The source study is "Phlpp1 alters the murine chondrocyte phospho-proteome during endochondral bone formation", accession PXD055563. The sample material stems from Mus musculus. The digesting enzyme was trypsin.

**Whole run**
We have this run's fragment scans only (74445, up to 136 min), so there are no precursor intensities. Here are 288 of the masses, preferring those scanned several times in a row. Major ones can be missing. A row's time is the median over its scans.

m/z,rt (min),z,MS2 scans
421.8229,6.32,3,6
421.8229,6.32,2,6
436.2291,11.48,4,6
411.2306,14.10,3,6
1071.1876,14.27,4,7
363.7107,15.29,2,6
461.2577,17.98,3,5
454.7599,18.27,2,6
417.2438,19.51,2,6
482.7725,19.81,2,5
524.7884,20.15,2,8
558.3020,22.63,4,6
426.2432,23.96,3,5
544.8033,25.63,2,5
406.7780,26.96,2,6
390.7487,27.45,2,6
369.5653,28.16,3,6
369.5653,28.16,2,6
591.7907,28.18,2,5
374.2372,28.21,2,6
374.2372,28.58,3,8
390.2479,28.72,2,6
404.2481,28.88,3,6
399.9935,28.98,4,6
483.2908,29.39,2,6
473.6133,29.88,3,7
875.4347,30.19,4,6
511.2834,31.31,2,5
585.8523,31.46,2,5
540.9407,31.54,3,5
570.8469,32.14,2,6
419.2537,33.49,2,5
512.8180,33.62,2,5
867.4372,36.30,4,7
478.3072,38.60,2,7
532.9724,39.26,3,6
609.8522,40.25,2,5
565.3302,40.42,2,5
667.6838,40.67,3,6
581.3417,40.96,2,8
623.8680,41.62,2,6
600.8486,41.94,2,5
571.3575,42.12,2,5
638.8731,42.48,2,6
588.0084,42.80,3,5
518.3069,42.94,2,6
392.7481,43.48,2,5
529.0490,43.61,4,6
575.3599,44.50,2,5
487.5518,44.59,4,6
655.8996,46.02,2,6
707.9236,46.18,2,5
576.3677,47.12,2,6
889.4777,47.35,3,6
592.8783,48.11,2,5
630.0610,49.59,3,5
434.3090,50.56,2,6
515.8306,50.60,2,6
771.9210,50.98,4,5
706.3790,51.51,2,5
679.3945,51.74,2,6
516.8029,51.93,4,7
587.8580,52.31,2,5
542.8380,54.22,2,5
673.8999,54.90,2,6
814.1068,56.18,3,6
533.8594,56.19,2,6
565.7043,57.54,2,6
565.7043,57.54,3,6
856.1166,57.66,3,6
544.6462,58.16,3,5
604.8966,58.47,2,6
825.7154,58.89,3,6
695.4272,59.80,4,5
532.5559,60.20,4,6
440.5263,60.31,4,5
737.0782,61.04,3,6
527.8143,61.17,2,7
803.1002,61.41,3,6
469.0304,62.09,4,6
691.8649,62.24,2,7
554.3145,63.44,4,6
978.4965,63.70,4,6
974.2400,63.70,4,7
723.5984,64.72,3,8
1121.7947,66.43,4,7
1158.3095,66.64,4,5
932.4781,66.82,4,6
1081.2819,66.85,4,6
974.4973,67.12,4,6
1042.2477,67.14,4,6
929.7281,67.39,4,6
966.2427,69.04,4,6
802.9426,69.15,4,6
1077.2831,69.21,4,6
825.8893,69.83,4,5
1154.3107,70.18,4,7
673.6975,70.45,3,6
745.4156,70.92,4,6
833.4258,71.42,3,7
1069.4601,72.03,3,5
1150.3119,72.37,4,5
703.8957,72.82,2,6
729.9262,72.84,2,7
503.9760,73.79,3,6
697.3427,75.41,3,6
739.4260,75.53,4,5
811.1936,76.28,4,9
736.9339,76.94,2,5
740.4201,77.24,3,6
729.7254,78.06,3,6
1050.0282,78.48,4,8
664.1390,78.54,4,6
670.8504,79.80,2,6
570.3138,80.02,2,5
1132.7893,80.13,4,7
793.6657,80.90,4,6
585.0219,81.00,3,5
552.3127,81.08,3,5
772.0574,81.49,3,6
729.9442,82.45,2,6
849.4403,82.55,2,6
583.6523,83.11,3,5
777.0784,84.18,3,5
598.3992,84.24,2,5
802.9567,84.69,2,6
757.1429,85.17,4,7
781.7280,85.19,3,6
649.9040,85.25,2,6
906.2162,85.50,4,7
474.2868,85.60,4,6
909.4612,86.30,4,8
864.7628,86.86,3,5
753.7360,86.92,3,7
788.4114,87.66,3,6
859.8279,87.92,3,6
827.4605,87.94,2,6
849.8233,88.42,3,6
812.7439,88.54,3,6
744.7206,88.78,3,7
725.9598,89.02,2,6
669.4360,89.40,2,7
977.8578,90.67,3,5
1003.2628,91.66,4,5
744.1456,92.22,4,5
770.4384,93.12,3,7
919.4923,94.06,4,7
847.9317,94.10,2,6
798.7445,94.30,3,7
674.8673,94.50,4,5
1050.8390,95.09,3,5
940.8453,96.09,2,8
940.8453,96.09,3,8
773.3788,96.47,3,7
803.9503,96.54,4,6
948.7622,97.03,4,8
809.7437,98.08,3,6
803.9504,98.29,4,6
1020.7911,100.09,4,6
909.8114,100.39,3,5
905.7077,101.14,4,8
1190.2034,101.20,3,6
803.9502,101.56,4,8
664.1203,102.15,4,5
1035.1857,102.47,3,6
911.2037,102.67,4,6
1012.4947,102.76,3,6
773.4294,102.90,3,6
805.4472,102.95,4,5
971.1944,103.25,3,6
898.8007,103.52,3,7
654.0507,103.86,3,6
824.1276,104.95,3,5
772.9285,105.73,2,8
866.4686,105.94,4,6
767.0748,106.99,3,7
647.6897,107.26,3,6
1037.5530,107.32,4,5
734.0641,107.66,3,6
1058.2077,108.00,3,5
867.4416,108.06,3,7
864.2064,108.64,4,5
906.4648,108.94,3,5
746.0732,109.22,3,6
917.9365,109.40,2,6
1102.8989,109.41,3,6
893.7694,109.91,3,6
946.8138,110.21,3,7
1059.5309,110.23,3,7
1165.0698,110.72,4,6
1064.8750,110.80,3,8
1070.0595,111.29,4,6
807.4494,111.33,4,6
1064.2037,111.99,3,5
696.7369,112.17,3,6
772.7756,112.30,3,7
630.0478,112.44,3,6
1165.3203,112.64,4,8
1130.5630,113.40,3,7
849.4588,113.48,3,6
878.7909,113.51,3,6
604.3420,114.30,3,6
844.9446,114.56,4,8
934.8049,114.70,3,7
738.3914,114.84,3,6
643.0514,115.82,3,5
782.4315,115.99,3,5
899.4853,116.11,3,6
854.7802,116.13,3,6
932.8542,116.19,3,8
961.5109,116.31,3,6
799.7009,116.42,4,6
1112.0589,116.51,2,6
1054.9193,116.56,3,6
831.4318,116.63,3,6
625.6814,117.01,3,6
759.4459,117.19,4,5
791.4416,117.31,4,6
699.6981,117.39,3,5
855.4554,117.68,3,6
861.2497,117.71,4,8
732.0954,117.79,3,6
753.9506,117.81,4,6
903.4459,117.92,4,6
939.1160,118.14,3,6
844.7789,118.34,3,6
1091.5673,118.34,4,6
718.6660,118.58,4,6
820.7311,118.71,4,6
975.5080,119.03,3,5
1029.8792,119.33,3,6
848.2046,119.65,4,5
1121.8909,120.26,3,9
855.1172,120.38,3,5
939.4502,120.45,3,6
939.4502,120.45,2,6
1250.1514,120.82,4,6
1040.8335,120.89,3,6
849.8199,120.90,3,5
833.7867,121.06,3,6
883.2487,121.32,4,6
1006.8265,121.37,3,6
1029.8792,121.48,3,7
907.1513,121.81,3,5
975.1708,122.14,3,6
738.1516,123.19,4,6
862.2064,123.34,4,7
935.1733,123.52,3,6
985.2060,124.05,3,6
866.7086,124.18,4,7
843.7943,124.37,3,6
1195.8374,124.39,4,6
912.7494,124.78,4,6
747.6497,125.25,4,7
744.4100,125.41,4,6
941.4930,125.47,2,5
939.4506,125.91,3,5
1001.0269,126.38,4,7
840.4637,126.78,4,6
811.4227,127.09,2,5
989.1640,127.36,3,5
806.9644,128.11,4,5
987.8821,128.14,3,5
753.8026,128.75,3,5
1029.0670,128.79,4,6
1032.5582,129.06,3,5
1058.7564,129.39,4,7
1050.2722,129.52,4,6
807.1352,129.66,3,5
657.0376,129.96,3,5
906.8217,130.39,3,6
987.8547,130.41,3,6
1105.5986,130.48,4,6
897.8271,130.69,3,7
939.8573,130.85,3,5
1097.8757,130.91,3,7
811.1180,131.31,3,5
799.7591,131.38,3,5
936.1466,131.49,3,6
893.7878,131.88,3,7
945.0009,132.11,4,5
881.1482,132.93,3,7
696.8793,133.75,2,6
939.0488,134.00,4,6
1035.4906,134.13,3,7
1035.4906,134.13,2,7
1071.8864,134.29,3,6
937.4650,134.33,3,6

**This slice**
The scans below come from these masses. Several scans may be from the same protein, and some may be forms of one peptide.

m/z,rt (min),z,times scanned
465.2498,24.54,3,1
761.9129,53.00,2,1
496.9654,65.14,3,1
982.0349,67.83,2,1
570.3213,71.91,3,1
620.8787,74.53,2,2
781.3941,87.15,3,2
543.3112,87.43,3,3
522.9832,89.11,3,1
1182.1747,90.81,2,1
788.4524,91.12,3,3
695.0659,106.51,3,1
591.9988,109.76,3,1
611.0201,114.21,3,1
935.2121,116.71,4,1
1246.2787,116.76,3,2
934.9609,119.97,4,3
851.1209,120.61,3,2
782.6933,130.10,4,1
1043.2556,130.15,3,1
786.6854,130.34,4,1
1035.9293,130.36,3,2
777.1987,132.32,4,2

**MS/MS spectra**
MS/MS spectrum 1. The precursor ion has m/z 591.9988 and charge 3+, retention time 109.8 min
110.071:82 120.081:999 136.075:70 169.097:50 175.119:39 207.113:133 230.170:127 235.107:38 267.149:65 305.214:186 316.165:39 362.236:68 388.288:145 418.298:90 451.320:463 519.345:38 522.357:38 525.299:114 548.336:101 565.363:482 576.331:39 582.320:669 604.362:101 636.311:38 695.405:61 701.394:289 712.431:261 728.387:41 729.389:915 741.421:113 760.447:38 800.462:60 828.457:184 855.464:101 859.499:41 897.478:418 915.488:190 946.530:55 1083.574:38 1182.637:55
Annotation: 451.320 y1 +K[TMTpro], 565.363 y2 +N, 712.431 y3 +F, 859.499 y4 +F, 946.530 y5 +S, 362.236 b1 +[TMTpro]-G, 525.299 b2 +Y, 582.320 b3 +G, 729.389 b4 +F, 828.457 b5 +V, 915.488 b6 +S, 548.336 y2-NH3, 695.405 y3-NH3, 897.478 b6-H2O, 701.394 a4, 800.462 a5, 207.113 internal SF-CO, 235.107 internal SF, 120.081 Imm-F, 136.075 Imm-Y, 305.214 tag ion
Putative peptide: [TMTpro]-GYGFVSFFNK[TMTpro]
Chance of being right: 0.99
Close rivals: -

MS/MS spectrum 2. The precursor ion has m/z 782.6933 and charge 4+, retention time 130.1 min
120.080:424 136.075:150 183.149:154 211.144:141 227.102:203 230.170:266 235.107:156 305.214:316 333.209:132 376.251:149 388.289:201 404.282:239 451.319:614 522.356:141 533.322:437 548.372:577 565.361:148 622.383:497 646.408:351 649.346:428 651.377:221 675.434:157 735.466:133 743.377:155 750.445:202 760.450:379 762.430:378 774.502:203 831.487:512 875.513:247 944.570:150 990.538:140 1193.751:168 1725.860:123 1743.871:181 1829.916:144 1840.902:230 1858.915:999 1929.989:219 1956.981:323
Annotation: 451.319 y1 +K[TMTpro], 565.361 y2 +N, 622.383 y3 +G, 735.466 y4 +L, 404.282 b1 +[TMTpro]-V, 533.322 b2 +E, 646.408 b3 +L, 760.450 b4 +N, 831.487 b5 +A, 944.570 b6 +L, 1743.871 b13, 1956.981 b15 +NV, 1725.860 b13-H2O, 1840.902 b14-NH3, 305.214 tag ion
Putative peptide: [TMTpro]-VELNALMTDETISNVPILILGNK[TMTpro] and a sodium ion in place of a proton (+21.982 Da), position not fixed by the fragments
Chance of being right: 0.90
Close rivals: -

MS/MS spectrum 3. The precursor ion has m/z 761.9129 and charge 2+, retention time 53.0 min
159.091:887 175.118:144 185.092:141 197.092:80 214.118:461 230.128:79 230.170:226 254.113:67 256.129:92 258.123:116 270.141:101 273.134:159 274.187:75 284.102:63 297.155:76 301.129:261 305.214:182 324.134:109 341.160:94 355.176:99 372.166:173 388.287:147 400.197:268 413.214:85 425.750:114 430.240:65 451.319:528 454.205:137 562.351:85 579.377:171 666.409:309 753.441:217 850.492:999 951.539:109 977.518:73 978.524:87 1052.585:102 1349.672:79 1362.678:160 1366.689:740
Annotation: 451.319 y1 +K[TMTpro], 579.377 y2 +Q, 666.409 y3 +S, 753.441 y4 +S, 850.492 y5 +P, 425.750 y5 2+, 951.539 y6 +T, 1052.585 y7 +T, 214.118 b2 +VN, 400.197 b3 +W, 562.351 y2-NH3, 197.092 b2-NH3, 454.205 b4-NH3, 185.092 internal PS, 230.128 internal WA-CO, 258.123 internal WA, 273.134 internal NW-CO, 301.129 internal NW, 372.166 internal NWA, 159.091 Imm-W, 305.214 tag ion
Putative peptide: VNWATTPSSQK[TMTpro]
Chance of being right: 0.99
Close rivals: -

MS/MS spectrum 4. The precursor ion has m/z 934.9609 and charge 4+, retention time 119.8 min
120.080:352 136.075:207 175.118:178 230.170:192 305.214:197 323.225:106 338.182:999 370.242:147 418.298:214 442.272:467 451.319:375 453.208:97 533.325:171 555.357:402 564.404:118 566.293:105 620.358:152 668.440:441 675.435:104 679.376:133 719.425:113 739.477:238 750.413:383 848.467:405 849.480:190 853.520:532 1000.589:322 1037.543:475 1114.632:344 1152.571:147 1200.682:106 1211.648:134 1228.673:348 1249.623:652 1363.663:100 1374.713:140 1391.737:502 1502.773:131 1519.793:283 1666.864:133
Annotation: 175.118 y1 +R, 338.182 y2 +Y, 453.208 y3 +D, 566.293 y4 +L, 679.376 y5 +L, 750.413 y6 +A, 849.480 y7 +V, 1037.543 y9 +GM, 1152.571 y10 +D, 1249.623 y11 +P, 1363.663 y12 +N, 442.272 b1 +[TMTpro]-H, 555.357 b2 +I, 668.440 b3 +L, 739.477 b4 +A, 370.242 b4 2+, 853.520 b5 +N, 1000.589 b6 +F, 1114.632 b7 +N, 1228.673 b8 +N, 1391.737 b9 +Y, 1519.793 b10 +Q, 1666.864 b11 +F, 1211.648 b8-NH3, 1374.713 b9-NH3, 1502.773 b10-NH3, 1200.682 a8, 120.080 Imm-F, 136.075 Imm-Y, 305.214 tag ion
Putative peptide: [TMTpro]-HILANFNNYQFFIGENM[Oxidation]NPDGMVALLDYR
Chance of being right: 0.99
Close rivals: -

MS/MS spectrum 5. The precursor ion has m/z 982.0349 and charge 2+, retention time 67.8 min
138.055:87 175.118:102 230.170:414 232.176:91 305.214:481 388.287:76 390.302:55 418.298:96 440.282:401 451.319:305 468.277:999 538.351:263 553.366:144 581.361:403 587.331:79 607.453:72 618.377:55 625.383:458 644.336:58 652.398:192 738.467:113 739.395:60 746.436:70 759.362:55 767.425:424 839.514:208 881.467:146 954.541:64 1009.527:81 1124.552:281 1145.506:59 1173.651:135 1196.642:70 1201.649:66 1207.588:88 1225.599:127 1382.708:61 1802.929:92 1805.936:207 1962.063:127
Annotation: 451.319 y1 +K[TMTpro], 538.351 y2 +S, 418.298 b1 +[TMTpro]-L, 618.377 b3 +AE, 746.436 b4 +Q, 390.302 a1, 305.214 tag ion
Putative peptide: [TMTpro]-LAEQVSSYNESK[TMTpro]
Chance of being right: 0.75
Close rivals: -
Another precursor seems to contribute: [TMTpro]-IRGPEESQPPQLYAAEDDETPAAR (3+), giving 175.118 y1, 644.336 y6, 759.362 y7, 1145.506 y11, 1201.649 b8

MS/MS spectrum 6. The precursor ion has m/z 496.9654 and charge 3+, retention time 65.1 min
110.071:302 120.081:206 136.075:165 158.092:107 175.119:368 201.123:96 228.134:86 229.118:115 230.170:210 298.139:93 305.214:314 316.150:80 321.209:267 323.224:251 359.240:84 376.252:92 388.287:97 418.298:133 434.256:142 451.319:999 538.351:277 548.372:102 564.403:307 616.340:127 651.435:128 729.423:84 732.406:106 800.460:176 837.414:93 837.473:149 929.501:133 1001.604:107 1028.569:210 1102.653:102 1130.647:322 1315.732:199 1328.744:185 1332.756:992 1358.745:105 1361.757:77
Annotation: 175.119 y1 +R, 359.240 y3 +LA, 616.340 y5 +QE, 729.423 y6 +L, 800.460 y7 +A, 929.501 y8 +E, 1028.569 y9 +V, 1001.604 b6, 1130.647 b7 +E, 158.092 y1-NH3, 1102.653 a7, 305.214 tag ion
Putative peptide: [TMTpro]-RVEALQELAR
Chance of being right: 0.99
Close rivals: -

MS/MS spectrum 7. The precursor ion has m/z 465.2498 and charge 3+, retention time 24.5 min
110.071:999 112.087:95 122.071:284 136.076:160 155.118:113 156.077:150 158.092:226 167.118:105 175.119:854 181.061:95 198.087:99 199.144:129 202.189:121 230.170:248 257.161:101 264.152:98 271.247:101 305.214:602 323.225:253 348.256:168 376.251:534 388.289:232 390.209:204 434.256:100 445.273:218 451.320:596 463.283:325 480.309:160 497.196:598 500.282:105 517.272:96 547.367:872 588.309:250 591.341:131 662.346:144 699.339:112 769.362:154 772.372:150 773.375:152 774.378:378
Annotation: 175.119 y1 +R, 517.272 y4 +QDV, 588.309 y5 +A, 376.251 b1 +[TMTpro]-A, 463.283 b2 +S, 591.341 b3 +Q, 158.092 y1-NH3, 257.161 y2-NH3, 699.339 y6-NH3, 445.273 b2-H2O, 348.256 a1, 112.087 Imm-R-NH3, 305.214 tag ion
Putative peptide: [TMTpro]-ASQSQAQDVR
Chance of being right: 0.99
Close rivals: -

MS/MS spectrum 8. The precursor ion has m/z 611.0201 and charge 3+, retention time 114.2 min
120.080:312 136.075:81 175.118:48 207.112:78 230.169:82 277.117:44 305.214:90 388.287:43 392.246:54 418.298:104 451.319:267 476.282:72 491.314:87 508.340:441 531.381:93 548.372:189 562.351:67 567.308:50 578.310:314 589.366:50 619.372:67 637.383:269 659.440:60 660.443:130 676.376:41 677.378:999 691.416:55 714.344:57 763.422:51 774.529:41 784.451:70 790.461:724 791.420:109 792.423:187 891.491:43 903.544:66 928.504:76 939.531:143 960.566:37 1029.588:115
Annotation: 451.319 y1 +K[TMTpro], 508.340 y2 +G, 637.383 y3 +E, 784.451 y4 +F, 928.504 y6 +GS, 392.246 b1 +[TMTpro]-S, 491.314 b2 +V, 562.351 b3 +A, 677.378 b4 +D, 790.461 b5 +L, 903.544 b6 +L, 960.566 b7 +G, 619.372 y3-H2O, 1029.588 b8-H2O, 277.117 internal FE, 120.080 Imm-F, 305.214 tag ion
Putative peptide: [TMTpro]-SVADLLGSFEGK[TMTpro]
Chance of being right: 0.99
Close rivals: -
Another precursor seems to contribute: [TMTpro]-GTDVNVFTTILTSR (3+), giving 175.118 y1, 476.282 y4, 578.310 b3, 589.366 y5, 791.420 b5

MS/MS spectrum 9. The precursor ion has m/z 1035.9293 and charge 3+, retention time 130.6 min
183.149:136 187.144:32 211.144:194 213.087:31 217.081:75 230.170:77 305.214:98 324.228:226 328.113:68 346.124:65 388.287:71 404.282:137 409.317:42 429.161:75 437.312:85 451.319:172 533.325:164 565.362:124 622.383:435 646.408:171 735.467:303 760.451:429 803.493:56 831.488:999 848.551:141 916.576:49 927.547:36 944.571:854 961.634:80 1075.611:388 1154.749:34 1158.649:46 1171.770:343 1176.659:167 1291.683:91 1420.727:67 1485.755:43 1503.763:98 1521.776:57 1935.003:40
Against scan 2, the neutral mass is about 21.98 Da lighter. The peaks in common include scan 2's b3, b4, b5, b6, y1, y2, y3 and y4. Moved by the same mass: scan 2's b15 to 1935.003.
Annotation: 451.319 y1 +K[TMTpro], 565.362 y2 +N, 622.383 y3 +G, 735.467 y4 +L, 848.551 y5 +I, 961.634 y6 +L, 1171.770 y8 +PI, 404.282 b1 +[TMTpro]-V, 533.325 b2 +E, 646.408 b3 +L, 760.451 b4 +N, 831.488 b5 +A, 944.571 b6 +L, 1075.611 b7 +M, 1176.659 b8 +T, 1291.683 b9 +D, 1420.727 b10 +E, 1521.776 b11 +T, 1935.003 b15, 1154.749 y8-NH3, 927.547 b6-NH3, 1158.649 b8-H2O, 1503.763 b11-H2O, 803.493 a5, 916.576 a6, 183.149 internal PI-CO, 211.144 internal PI, 217.081 internal TD, 324.228 internal PIL, 328.113 internal TDE-H2O, 346.124 internal TDE, 437.312 internal PILI, 305.214 tag ion
Putative peptide: [TMTpro]-VELNALMTDETISNVPILILGNK[TMTpro]
Chance of being right: 0.99
Close rivals: -

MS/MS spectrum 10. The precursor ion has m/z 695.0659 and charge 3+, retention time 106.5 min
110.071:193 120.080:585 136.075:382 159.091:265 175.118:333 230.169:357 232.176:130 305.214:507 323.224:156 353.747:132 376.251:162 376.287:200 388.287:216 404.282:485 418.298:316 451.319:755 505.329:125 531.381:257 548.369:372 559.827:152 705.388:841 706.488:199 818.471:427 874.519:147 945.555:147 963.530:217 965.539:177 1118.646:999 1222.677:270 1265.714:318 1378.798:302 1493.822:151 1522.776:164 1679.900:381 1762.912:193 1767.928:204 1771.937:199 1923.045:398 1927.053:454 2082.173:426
Annotation: 175.118 y1 +R, 706.488 y3 +K[TMTpro]V, 353.747 y3 2+, 1118.646 y7, 559.827 y7 2+, 1265.714 y8 +F, 1378.798 y9 +L, 1493.822 y10 +D, 1679.900 y11 +W, 404.282 b1 +[TMTpro]-V, 705.388 b3 +WD, 818.471 b4 +L, 965.539 b5 +F, 376.287 a1, 120.080 Imm-F, 159.091 Imm-W, 305.214 tag ion
Putative peptide: [TMTpro]-VWDLFPEADK[TMTpro]VR
Chance of being right: 0.99
Close rivals: -

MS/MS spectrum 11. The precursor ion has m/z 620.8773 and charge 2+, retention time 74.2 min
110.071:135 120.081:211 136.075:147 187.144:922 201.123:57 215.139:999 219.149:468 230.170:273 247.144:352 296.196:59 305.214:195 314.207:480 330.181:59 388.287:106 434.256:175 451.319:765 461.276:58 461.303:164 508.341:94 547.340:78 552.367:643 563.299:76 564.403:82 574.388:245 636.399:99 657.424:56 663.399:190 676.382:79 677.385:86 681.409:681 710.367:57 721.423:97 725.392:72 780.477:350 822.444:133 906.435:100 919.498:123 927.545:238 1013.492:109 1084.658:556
Annotation: 451.319 y1 +K[TMTpro], 552.367 y2 +T, 681.409 y3 +E, 780.477 y4 +V, 927.545 y5 +F, 215.139 b2 +TI, 314.207 b3 +V, 461.276 b4 +F, 663.399 y3-H2O, 296.196 b3-H2O, 187.144 a2, 219.149 internal VF-CO, 247.144 internal VF, 120.081 Imm-F, 305.214 tag ion
Putative peptide: TIVFVETK[TMTpro]
Chance of being right: 0.50
Close rivals: TLVFVETK[TMTpro] 0.50

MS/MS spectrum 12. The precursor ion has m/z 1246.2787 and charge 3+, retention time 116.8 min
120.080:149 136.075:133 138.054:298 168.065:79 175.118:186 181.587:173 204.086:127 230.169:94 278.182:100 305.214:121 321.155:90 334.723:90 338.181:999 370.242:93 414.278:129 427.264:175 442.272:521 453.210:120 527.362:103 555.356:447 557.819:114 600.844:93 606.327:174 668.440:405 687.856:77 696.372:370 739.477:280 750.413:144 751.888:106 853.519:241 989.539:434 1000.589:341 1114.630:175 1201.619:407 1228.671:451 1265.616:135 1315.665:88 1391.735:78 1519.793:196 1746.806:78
Same neutral mass as scan 4, in a different charge state, but 3 min earlier. A modification may sit on another residue here, which would move the fragments between the two sites. The peaks in common include that scan's b7, b8, b9, b10, y1, y2, y3 and y6.
Annotation: 175.118 y1 +R, 338.181 y2 +Y, 453.210 y3 +D, 750.413 y6 +ALL, 1265.616 y11, 442.272 b1 +[TMTpro]-H, 555.356 b2 +I, 278.182 b2 2+, 668.440 b3 +L, 334.723 b3 2+, 739.477 b4 +A, 370.242 b4 2+, 853.519 b5 +N, 427.264 b5 2+, 1000.589 b6 +F, 1114.630 b7 +N, 557.819 b7 2+, 1228.671 b8 +N, 1391.735 b9 +Y, 696.372 b9 2+, 1519.793 b10 +Q, 321.155 y2-NH3, 989.539 y9-CH4SO, 1201.619 y11-CH4SO, 1315.665 y12-CH4SO, 1746.806 y16-CH4SO, 606.327 b8-NH3 2+, 687.856 b9-NH3 2+, 751.888 b10-NH3 2+, 414.278 a1, 527.362 a2, 120.080 Imm-F, 136.075 Imm-Y, 305.214 tag ion
Putative peptide: [TMTpro]-HILANFNNYQFFIGENMNPDGM[Oxidation]VALLDYR
Chance of being right: 0.95
Close rivals: -

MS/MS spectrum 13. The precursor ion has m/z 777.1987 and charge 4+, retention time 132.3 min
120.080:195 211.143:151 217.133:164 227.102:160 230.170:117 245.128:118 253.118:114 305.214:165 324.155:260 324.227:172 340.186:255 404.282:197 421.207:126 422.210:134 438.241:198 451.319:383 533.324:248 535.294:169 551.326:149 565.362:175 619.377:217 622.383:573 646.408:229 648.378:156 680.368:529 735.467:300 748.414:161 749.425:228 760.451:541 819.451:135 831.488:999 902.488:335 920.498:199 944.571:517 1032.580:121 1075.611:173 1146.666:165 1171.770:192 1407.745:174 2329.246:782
The same neutral mass as scan 9, in a different charge state, but 2 min later. The peaks in common include that scan's b5, b6, b7, y1, y2, y3, y4 and y8.
Annotation: 451.319 y1 +K[TMTpro], 565.362 y2 +N, 622.383 y3 +G, 735.467 y4 +L, 1171.770 y8, 404.282 b1 +[TMTpro]-V, 533.324 b2 +E, 646.408 b3 +L, 760.451 b4 +N, 831.488 b5 +A, 944.571 b6 +L, 1075.611 b7 +M, 211.143 internal PI, 324.227 internal PIL, 305.214 tag ion
Putative peptide: [TMTpro]-VELNALMTDETISNVPILILGNK[TMTpro]
Chance of being right: 0.99
Close rivals: -

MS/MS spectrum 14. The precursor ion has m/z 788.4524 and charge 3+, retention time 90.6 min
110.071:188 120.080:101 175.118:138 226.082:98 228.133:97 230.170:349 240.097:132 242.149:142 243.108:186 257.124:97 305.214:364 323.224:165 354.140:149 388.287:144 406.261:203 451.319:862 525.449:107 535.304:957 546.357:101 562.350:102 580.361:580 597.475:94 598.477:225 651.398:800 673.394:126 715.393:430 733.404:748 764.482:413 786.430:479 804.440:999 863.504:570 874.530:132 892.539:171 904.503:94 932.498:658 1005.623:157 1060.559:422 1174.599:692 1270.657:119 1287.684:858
Annotation: 451.319 y1 +K[TMTpro], 580.361 y2 +E, 651.398 y3 +A, 764.482 y4 +L, 892.539 y5 +Q, 1005.623 y6 +L, 406.261 b1 +[TMTpro]-T, 535.304 b2 +E, 733.404 b4 +PT, 804.440 b5 +A, 932.498 b6 +Q, 1060.559 b7 +Q, 1174.599 b8 +N, 1287.684 b9 +L, 562.350 y2-H2O, 874.530 y5-H2O, 715.393 b4-H2O, 786.430 b5-H2O, 1270.657 b9-NH3, 904.503 a6, 228.133 internal NL, 242.149 internal LQ, 243.108 internal QN, 257.124 internal QQ, 305.214 tag ion
Putative peptide: [TMTpro]-TEPTAQQNLALQLAEK[TMTpro]
Chance of being right: 0.99
Close rivals: -

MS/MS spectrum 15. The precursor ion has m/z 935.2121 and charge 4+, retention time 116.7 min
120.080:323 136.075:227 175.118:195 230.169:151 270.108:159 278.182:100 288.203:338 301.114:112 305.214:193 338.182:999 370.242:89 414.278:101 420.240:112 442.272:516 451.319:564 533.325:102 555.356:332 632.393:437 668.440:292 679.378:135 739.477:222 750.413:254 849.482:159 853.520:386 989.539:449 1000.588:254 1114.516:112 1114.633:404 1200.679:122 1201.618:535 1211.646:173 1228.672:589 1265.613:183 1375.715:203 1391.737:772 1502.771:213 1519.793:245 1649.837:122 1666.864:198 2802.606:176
Annotation: 175.118 y1 +R, 338.182 y2 +Y, 679.378 y5 +LLD, 750.413 y6 +A, 849.482 y7 +V, 1265.613 y11, 442.272 b1 +[TMTpro]-H, 555.356 b2 +I, 278.182 b2 2+, 668.440 b3 +L, 739.477 b4 +A, 370.242 b4 2+, 853.520 b5 +N, 1000.588 b6 +F, 1114.633 b7 +N, 1228.672 b8 +N, 1391.737 b9 +Y, 1519.793 b10 +Q, 1666.864 b11 +F, 989.539 y9-CH4SO, 1201.618 y11-CH4SO, 1211.646 b8-NH3, 1502.771 b10-NH3, 1649.837 b11-NH3, 414.278 a1, 1200.679 a8, 270.108 internal PDG, 301.114 internal GEN, 120.080 Imm-F, 136.075 Imm-Y, 305.214 tag ion
Putative peptide: [TMTpro]-HILANFNNYQFFIGENMNPDGM[Oxidation]VALLDYR picked at isotope +1
Chance of being right: 0.75
Close rivals: [TMTpro]-HILANFNNYQFFIGENMNP[Oxidation]DGMVALLDYR picked at isotope +1 0.20

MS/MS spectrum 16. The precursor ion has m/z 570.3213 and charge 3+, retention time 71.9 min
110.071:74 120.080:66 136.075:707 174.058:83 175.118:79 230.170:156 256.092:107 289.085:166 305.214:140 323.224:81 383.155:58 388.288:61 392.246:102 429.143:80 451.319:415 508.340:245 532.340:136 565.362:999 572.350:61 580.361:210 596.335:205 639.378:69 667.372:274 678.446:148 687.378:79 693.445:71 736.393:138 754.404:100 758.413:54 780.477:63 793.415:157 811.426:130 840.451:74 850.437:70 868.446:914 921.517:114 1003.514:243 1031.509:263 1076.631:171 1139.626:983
Annotation: 451.319 y1 +K[TMTpro], 508.340 y2 +G, 565.362 y3 +G, 678.446 y4 +I, 392.246 b1 +[TMTpro]-S, 596.335 b3 +FG, 667.372 b4 +A, 754.404 b5 +S, 811.426 b6 +G, 868.446 b7 +G, 1031.509 b8 +Y, 736.393 b5-H2O, 793.415 b6-H2O, 850.437 b7-H2O, 639.378 a4, 840.451 a7, 1003.514 a8, 120.080 Imm-F, 136.075 Imm-Y, 305.214 tag ion
Putative peptide: [TMTpro]-SFGASGGYIGGK[TMTpro]
Chance of being right: 0.99
Close rivals: -

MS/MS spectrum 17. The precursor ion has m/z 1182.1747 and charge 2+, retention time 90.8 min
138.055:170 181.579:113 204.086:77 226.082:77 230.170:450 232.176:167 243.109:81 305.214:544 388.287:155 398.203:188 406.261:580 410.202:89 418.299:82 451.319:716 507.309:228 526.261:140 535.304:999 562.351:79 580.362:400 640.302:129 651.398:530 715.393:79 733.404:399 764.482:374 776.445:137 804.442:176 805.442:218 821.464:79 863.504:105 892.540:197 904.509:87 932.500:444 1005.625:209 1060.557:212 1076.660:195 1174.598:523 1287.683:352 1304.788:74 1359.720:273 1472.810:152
The same neutral mass as scan 14, in a different charge state and at about the same time. Recurring here: scan 14's b8, b9, y1, y2, y3, y4, y5 and y6.
Annotation: 451.319 y1 +K[TMTpro], 580.362 y2 +E, 651.398 y3 +A, 764.482 y4 +L, 892.540 y5 +Q, 1005.625 y6 +L, 1076.660 y7 +A, 406.261 b1 +[TMTpro]-T, 535.304 b2 +E, 733.404 b4 +PT, 804.442 b5 +A, 932.500 b6 +Q, 1060.557 b7 +Q, 1174.598 b8 +N, 1287.683 b9 +L, 562.351 y2-H2O, 715.393 b4-H2O, 507.309 a2, 776.445 a5, 904.509 a6, 243.109 internal QN, 398.203 internal PTAQ, 526.261 internal PTAQQ, 640.302 internal PTAQQN, 305.214 tag ion
Putative peptide: [TMTpro]-TEPTAQQNLALQLAEK[TMTpro]
Chance of being right: 0.99
Close rivals: -

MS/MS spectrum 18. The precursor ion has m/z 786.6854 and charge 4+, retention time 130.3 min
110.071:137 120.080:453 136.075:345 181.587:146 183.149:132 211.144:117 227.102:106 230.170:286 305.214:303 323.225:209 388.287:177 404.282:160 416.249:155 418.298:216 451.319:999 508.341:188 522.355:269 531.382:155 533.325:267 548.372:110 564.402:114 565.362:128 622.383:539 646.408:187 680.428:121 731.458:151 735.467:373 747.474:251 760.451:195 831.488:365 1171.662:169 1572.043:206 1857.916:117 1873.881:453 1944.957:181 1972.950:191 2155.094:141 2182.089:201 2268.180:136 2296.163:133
Against scan 9, the neutral mass is about 37.95 Da heavier. Shared peaks include scan 9's b2, b3, b4, b5, y1, y2, y3 and y4. Shifted by that mass: scan 9's b15 to 1972.950.
Annotation: 451.319 y1 +K[TMTpro], 565.362 y2 +N, 622.383 y3 +G, 735.467 y4 +L, 404.282 b1 +[TMTpro]-V, 533.325 b2 +E, 646.408 b3 +L, 760.451 b4 +N, 831.488 b5 +A, 1873.881 b14, 1972.950 b15 +V, 2296.163 b18 +PIL, 1944.957 a15, 2268.180 a18, 183.149 internal PI-CO, 211.144 internal PI, 305.214 tag ion
Putative peptide: [TMTpro]-VELNALMTDETISNVPILILGNK[TMTpro] and a calcium ion in place of two protons (+37.947 Da), position not fixed by the fragments
Chance of being right: 0.90
Close rivals: -

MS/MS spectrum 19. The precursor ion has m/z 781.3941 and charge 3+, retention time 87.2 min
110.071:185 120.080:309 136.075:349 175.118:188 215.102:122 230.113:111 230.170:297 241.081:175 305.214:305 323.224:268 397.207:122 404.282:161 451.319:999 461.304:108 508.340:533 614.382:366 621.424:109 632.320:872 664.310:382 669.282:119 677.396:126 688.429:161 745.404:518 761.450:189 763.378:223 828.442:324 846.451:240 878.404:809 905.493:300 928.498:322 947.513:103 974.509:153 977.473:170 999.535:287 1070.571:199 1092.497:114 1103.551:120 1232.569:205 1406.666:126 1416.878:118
Annotation: none made
Putative peptide: not identified

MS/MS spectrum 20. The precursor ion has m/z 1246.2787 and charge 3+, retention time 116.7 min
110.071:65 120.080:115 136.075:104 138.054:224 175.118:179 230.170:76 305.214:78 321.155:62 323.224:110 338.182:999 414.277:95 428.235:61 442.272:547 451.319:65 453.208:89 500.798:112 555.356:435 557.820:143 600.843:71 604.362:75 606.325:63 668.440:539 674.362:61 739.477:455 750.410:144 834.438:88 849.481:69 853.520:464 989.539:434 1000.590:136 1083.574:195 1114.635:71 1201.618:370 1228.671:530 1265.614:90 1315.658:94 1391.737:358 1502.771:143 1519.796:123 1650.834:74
Same precursor as scan 12 and at about the same time. The peaks in common include scan 12's b8, b9, b10, y1, y2, y3, y6 and y11.
Annotation: 175.118 y1 +R, 338.182 y2 +Y, 453.208 y3 +D, 750.410 y6 +ALL, 849.481 y7 +V, 1265.614 y11, 442.272 b1 +[TMTpro]-H, 555.356 b2 +I, 668.440 b3 +L, 739.477 b4 +A, 853.520 b5 +N, 1000.590 b6 +F, 500.798 b6 2+, 1114.635 b7 +N, 557.820 b7 2+, 1228.671 b8 +N, 1391.737 b9 +Y, 1519.796 b10 +Q, 321.155 y2-NH3, 989.539 y9-CH4SO, 1201.618 y11-CH4SO, 1315.658 y12-CH4SO, 606.325 b8-NH3 2+, 1502.771 b10-NH3, 414.277 a1, 110.071 Imm-H, 120.080 Imm-F, 136.075 Imm-Y, 305.214 tag ion
Putative peptide: [TMTpro]-HILANFNNYQFFIGENMNPDGM[Oxidation]VALLDYR
Chance of being right: 0.85
Close rivals: [TMTpro]-HILANFNNYQFFIGENM[Oxidation]NPDGMVALLDYR 0.15

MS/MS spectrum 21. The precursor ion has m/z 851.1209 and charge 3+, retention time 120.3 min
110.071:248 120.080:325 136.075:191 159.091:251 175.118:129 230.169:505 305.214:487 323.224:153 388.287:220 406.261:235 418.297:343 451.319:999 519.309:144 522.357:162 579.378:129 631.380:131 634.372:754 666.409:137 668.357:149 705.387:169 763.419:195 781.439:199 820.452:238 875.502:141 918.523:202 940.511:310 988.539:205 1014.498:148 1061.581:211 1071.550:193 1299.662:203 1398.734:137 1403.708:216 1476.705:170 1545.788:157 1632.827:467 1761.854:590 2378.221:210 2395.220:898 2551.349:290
Annotation: 451.319 y1 +K[TMTpro], 579.378 y2 +Q, 918.523 y5 +PQN, 1299.662 y8 +E[Cation:Na]VM, 1398.734 y9 +V, 1545.788 y10 +F, 1632.827 y11 +S, 406.261 b1 +[TMTpro]-T, 634.372 b3 +ID, 820.452 b4 +W, 1403.708 b9, 988.539 b6-H2O, 2551.349 parent, 120.080 Imm-F, 159.091 Imm-W, 305.214 tag ion
Putative peptide: [TMTpro]-TIDWVSFVEVMPQNQK[TMTpro] plus a sodium ion in place of a proton (+21.982 Da), site not determined
Chance of being right: 0.90
Close rivals: -

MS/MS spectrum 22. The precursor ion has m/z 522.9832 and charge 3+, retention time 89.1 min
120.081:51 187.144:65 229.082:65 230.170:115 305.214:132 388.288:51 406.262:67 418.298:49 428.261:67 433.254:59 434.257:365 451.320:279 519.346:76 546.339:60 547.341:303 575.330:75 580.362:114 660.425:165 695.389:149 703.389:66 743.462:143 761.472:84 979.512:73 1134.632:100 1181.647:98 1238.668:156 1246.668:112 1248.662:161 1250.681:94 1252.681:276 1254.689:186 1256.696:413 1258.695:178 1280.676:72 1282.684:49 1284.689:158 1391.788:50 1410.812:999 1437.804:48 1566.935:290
Annotation: 451.320 y1 +K[TMTpro], 703.389 y3 +E[Cation:Na]T, 406.262 b1 +[TMTpro]-T, 519.346 b2 +I, 1566.935 parent, 120.081 Imm-F, 305.214 tag ion
Putative peptide: [TMTpro]-TIVFVETK[TMTpro] + a sodium ion in place of a proton (+21.982 Da) (site open)
Chance of being right: 0.20
Close rivals: [TMTpro]-TLVFVETK[TMTpro] and a sodium ion in place of a proton (+21.982 Da), position not fixed by the fragments 0.20

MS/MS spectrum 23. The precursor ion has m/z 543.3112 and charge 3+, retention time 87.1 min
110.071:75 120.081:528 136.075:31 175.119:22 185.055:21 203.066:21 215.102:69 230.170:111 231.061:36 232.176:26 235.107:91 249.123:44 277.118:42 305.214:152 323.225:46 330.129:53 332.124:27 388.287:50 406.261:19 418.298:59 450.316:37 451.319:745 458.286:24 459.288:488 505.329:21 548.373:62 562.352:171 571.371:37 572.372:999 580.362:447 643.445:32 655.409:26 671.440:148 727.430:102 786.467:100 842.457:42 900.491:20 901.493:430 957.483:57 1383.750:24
Annotation: 451.319 y1 +K[TMTpro], 580.362 y2 +E, 727.430 y3 +F, 842.457 y4 +D, 957.483 y5 +D, 459.288 b2 +[TMTpro]-PG, 572.372 b3 +L, 671.440 b4 +V, 786.467 b5 +D, 901.493 b6 +D, 562.352 y2-H2O, 643.445 a4, 203.066 internal DD-CO, 215.102 internal VD, 231.061 internal DD, 249.123 internal FE-CO, 277.118 internal FE, 330.129 internal VDD, 120.081 Imm-F, 305.214 tag ion
Putative peptide: [TMTpro]-PGLVDDFEK[TMTpro]
Chance of being right: 0.99
Close rivals: -

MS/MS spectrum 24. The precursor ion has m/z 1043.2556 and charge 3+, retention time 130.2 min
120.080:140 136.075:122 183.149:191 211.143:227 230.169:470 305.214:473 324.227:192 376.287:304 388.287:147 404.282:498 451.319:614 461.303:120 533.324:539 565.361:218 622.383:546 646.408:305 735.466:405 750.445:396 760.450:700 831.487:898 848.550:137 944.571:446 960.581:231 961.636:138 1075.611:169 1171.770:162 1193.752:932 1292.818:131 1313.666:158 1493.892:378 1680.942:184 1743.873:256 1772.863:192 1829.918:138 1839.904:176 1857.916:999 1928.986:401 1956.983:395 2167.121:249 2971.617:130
Same neutral mass as scan 2, at another charge and at about the same time. A modification may sit on another residue here, which would move the fragments between the two sites. Recurring here: that scan's b5, b6, b13, b15, y1, y2, y3 and y4.
Annotation: 451.319 y1 +K[TMTpro], 565.361 y2 +N, 622.383 y3 +G, 735.466 y4 +L, 848.550 y5 +I, 961.636 y6 +L, 1171.770 y8 +PI, 404.282 b1 +[TMTpro]-V, 533.324 b2 +E, 646.408 b3 +L, 760.450 b4 +N, 831.487 b5 +A, 944.571 b6 +L, 1075.611 b7 +M, 1743.873 b13, 1857.916 b14 +N, 1956.983 b15 +V, 2167.121 b17 +PI, 1839.904 b14-H2O, 376.287 a1, 1829.918 a14, 1928.986 a15, 183.149 internal PI-CO, 211.143 internal PI, 324.227 internal PIL, 305.214 tag ion
Putative peptide: [TMTpro]-VELNALMTDETISNVPILILGNK[TMTpro], carrying a sodium ion in place of a proton (+21.982 Da) at an undetermined site
Chance of being right: 0.90
Close rivals: -

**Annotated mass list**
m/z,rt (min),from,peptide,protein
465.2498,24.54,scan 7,[TMTpro]-ASQSQAQDVR,Idh3b
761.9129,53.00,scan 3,VNWATTPSSQK[TMTpro],Tia1 (or a close relative)
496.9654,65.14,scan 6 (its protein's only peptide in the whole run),[TMTpro]-RVEALQELAR,Alkbh8 (rests on one peptide)
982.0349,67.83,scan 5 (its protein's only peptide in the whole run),[TMTpro]-LAEQVSSYNESK[TMTpro] (uncertain),"Gpalpp1, if the peptide is right (rests on one peptide)"
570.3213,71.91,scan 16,[TMTpro]-SFGASGGYIGGK[TMTpro],Sptlc2
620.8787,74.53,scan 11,TIVFVETK[TMTpro] (I or L uncertain),Ddx5 (or a close relative)
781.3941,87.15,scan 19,unlabelled,-
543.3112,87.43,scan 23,[TMTpro]-PGLVDDFEK[TMTpro],Atp5pd
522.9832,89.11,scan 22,"[TMTpro]-TIVFVETK[TMTpro] plus a sodium ion in place of a proton (+21.982 Da), site not determined (only a guess)","Ddx5 (or a close relative), if the peptide is right"
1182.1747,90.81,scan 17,[TMTpro]-TEPTAQQNLALQLAEK[TMTpro],Eif3c
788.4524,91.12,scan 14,[TMTpro]-TEPTAQQNLALQLAEK[TMTpro],Eif3c
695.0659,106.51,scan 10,[TMTpro]-VWDLFPEADK[TMTpro]VR,Eif3c
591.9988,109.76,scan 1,[TMTpro]-GYGFVSFFNK[TMTpro],Tia1
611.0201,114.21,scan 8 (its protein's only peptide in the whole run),[TMTpro]-SVADLLGSFEGK[TMTpro],Ccdc80 (rests on one peptide)
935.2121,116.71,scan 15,[TMTpro]-HILANFNNYQFFIGENMNPDGM[Oxidation]VALLDYR picked at isotope +1 (site uncertain),Tpt1
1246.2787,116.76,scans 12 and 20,[TMTpro]-HILANFNNYQFFIGENMNPDGM[Oxidation]VALLDYR,Tpt1
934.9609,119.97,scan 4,[TMTpro]-HILANFNNYQFFIGENM[Oxidation]NPDGMVALLDYR,Tpt1
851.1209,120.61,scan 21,"[TMTpro]-TIDWVSFVEVMPQNQK[TMTpro] plus a sodium ion in place of a proton (+21.982 Da), site not determined",Atp5pd
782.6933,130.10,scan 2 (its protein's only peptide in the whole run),"[TMTpro]-VELNALMTDETISNVPILILGNK[TMTpro] and a sodium ion in place of a proton (+21.982 Da), position not fixed by the fragments",Sar1a (rests on one peptide)
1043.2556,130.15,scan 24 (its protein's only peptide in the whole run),"[TMTpro]-VELNALMTDETISNVPILILGNK[TMTpro], carrying a sodium ion in place of a proton (+21.982 Da) at an undetermined site",Sar1a (rests on one peptide)
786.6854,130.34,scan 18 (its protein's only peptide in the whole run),"[TMTpro]-VELNALMTDETISNVPILILGNK[TMTpro] and a calcium ion in place of two protons (+37.947 Da), position not fixed by the fragments",Sar1a (rests on one peptide)
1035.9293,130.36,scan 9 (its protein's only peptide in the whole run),[TMTpro]-VELNALMTDETISNVPILILGNK[TMTpro],Sar1a (rests on one peptide)
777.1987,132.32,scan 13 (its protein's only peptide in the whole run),[TMTpro]-VELNALMTDETISNVPILILGNK[TMTpro],Sar1a (rests on one peptide)

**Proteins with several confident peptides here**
- Scans 1 and 3: 2 peptides of Cytotoxic granule associated RNA binding protein TIA1 (Tia1, P52912). These scans cover residues 78-88 and 148-157 of its 386 residues. 1 of the peptides could also come from a close relative.
- Scans 10, 14 and 17: 2 peptides of Eukaryotic translation initiation factor 3 subunit C (Eif3c, Q8R1B4). These scans cover residues 763-774 and 845-860 of its 911 residues.
- Scans 21 and 23: 2 peptides of ATP synthase peripheral stalk subunit d, mitochondrial (Atp5pd, Q9DCX2). These scans cover residues 10-25 and 64-72 of its 161 residues.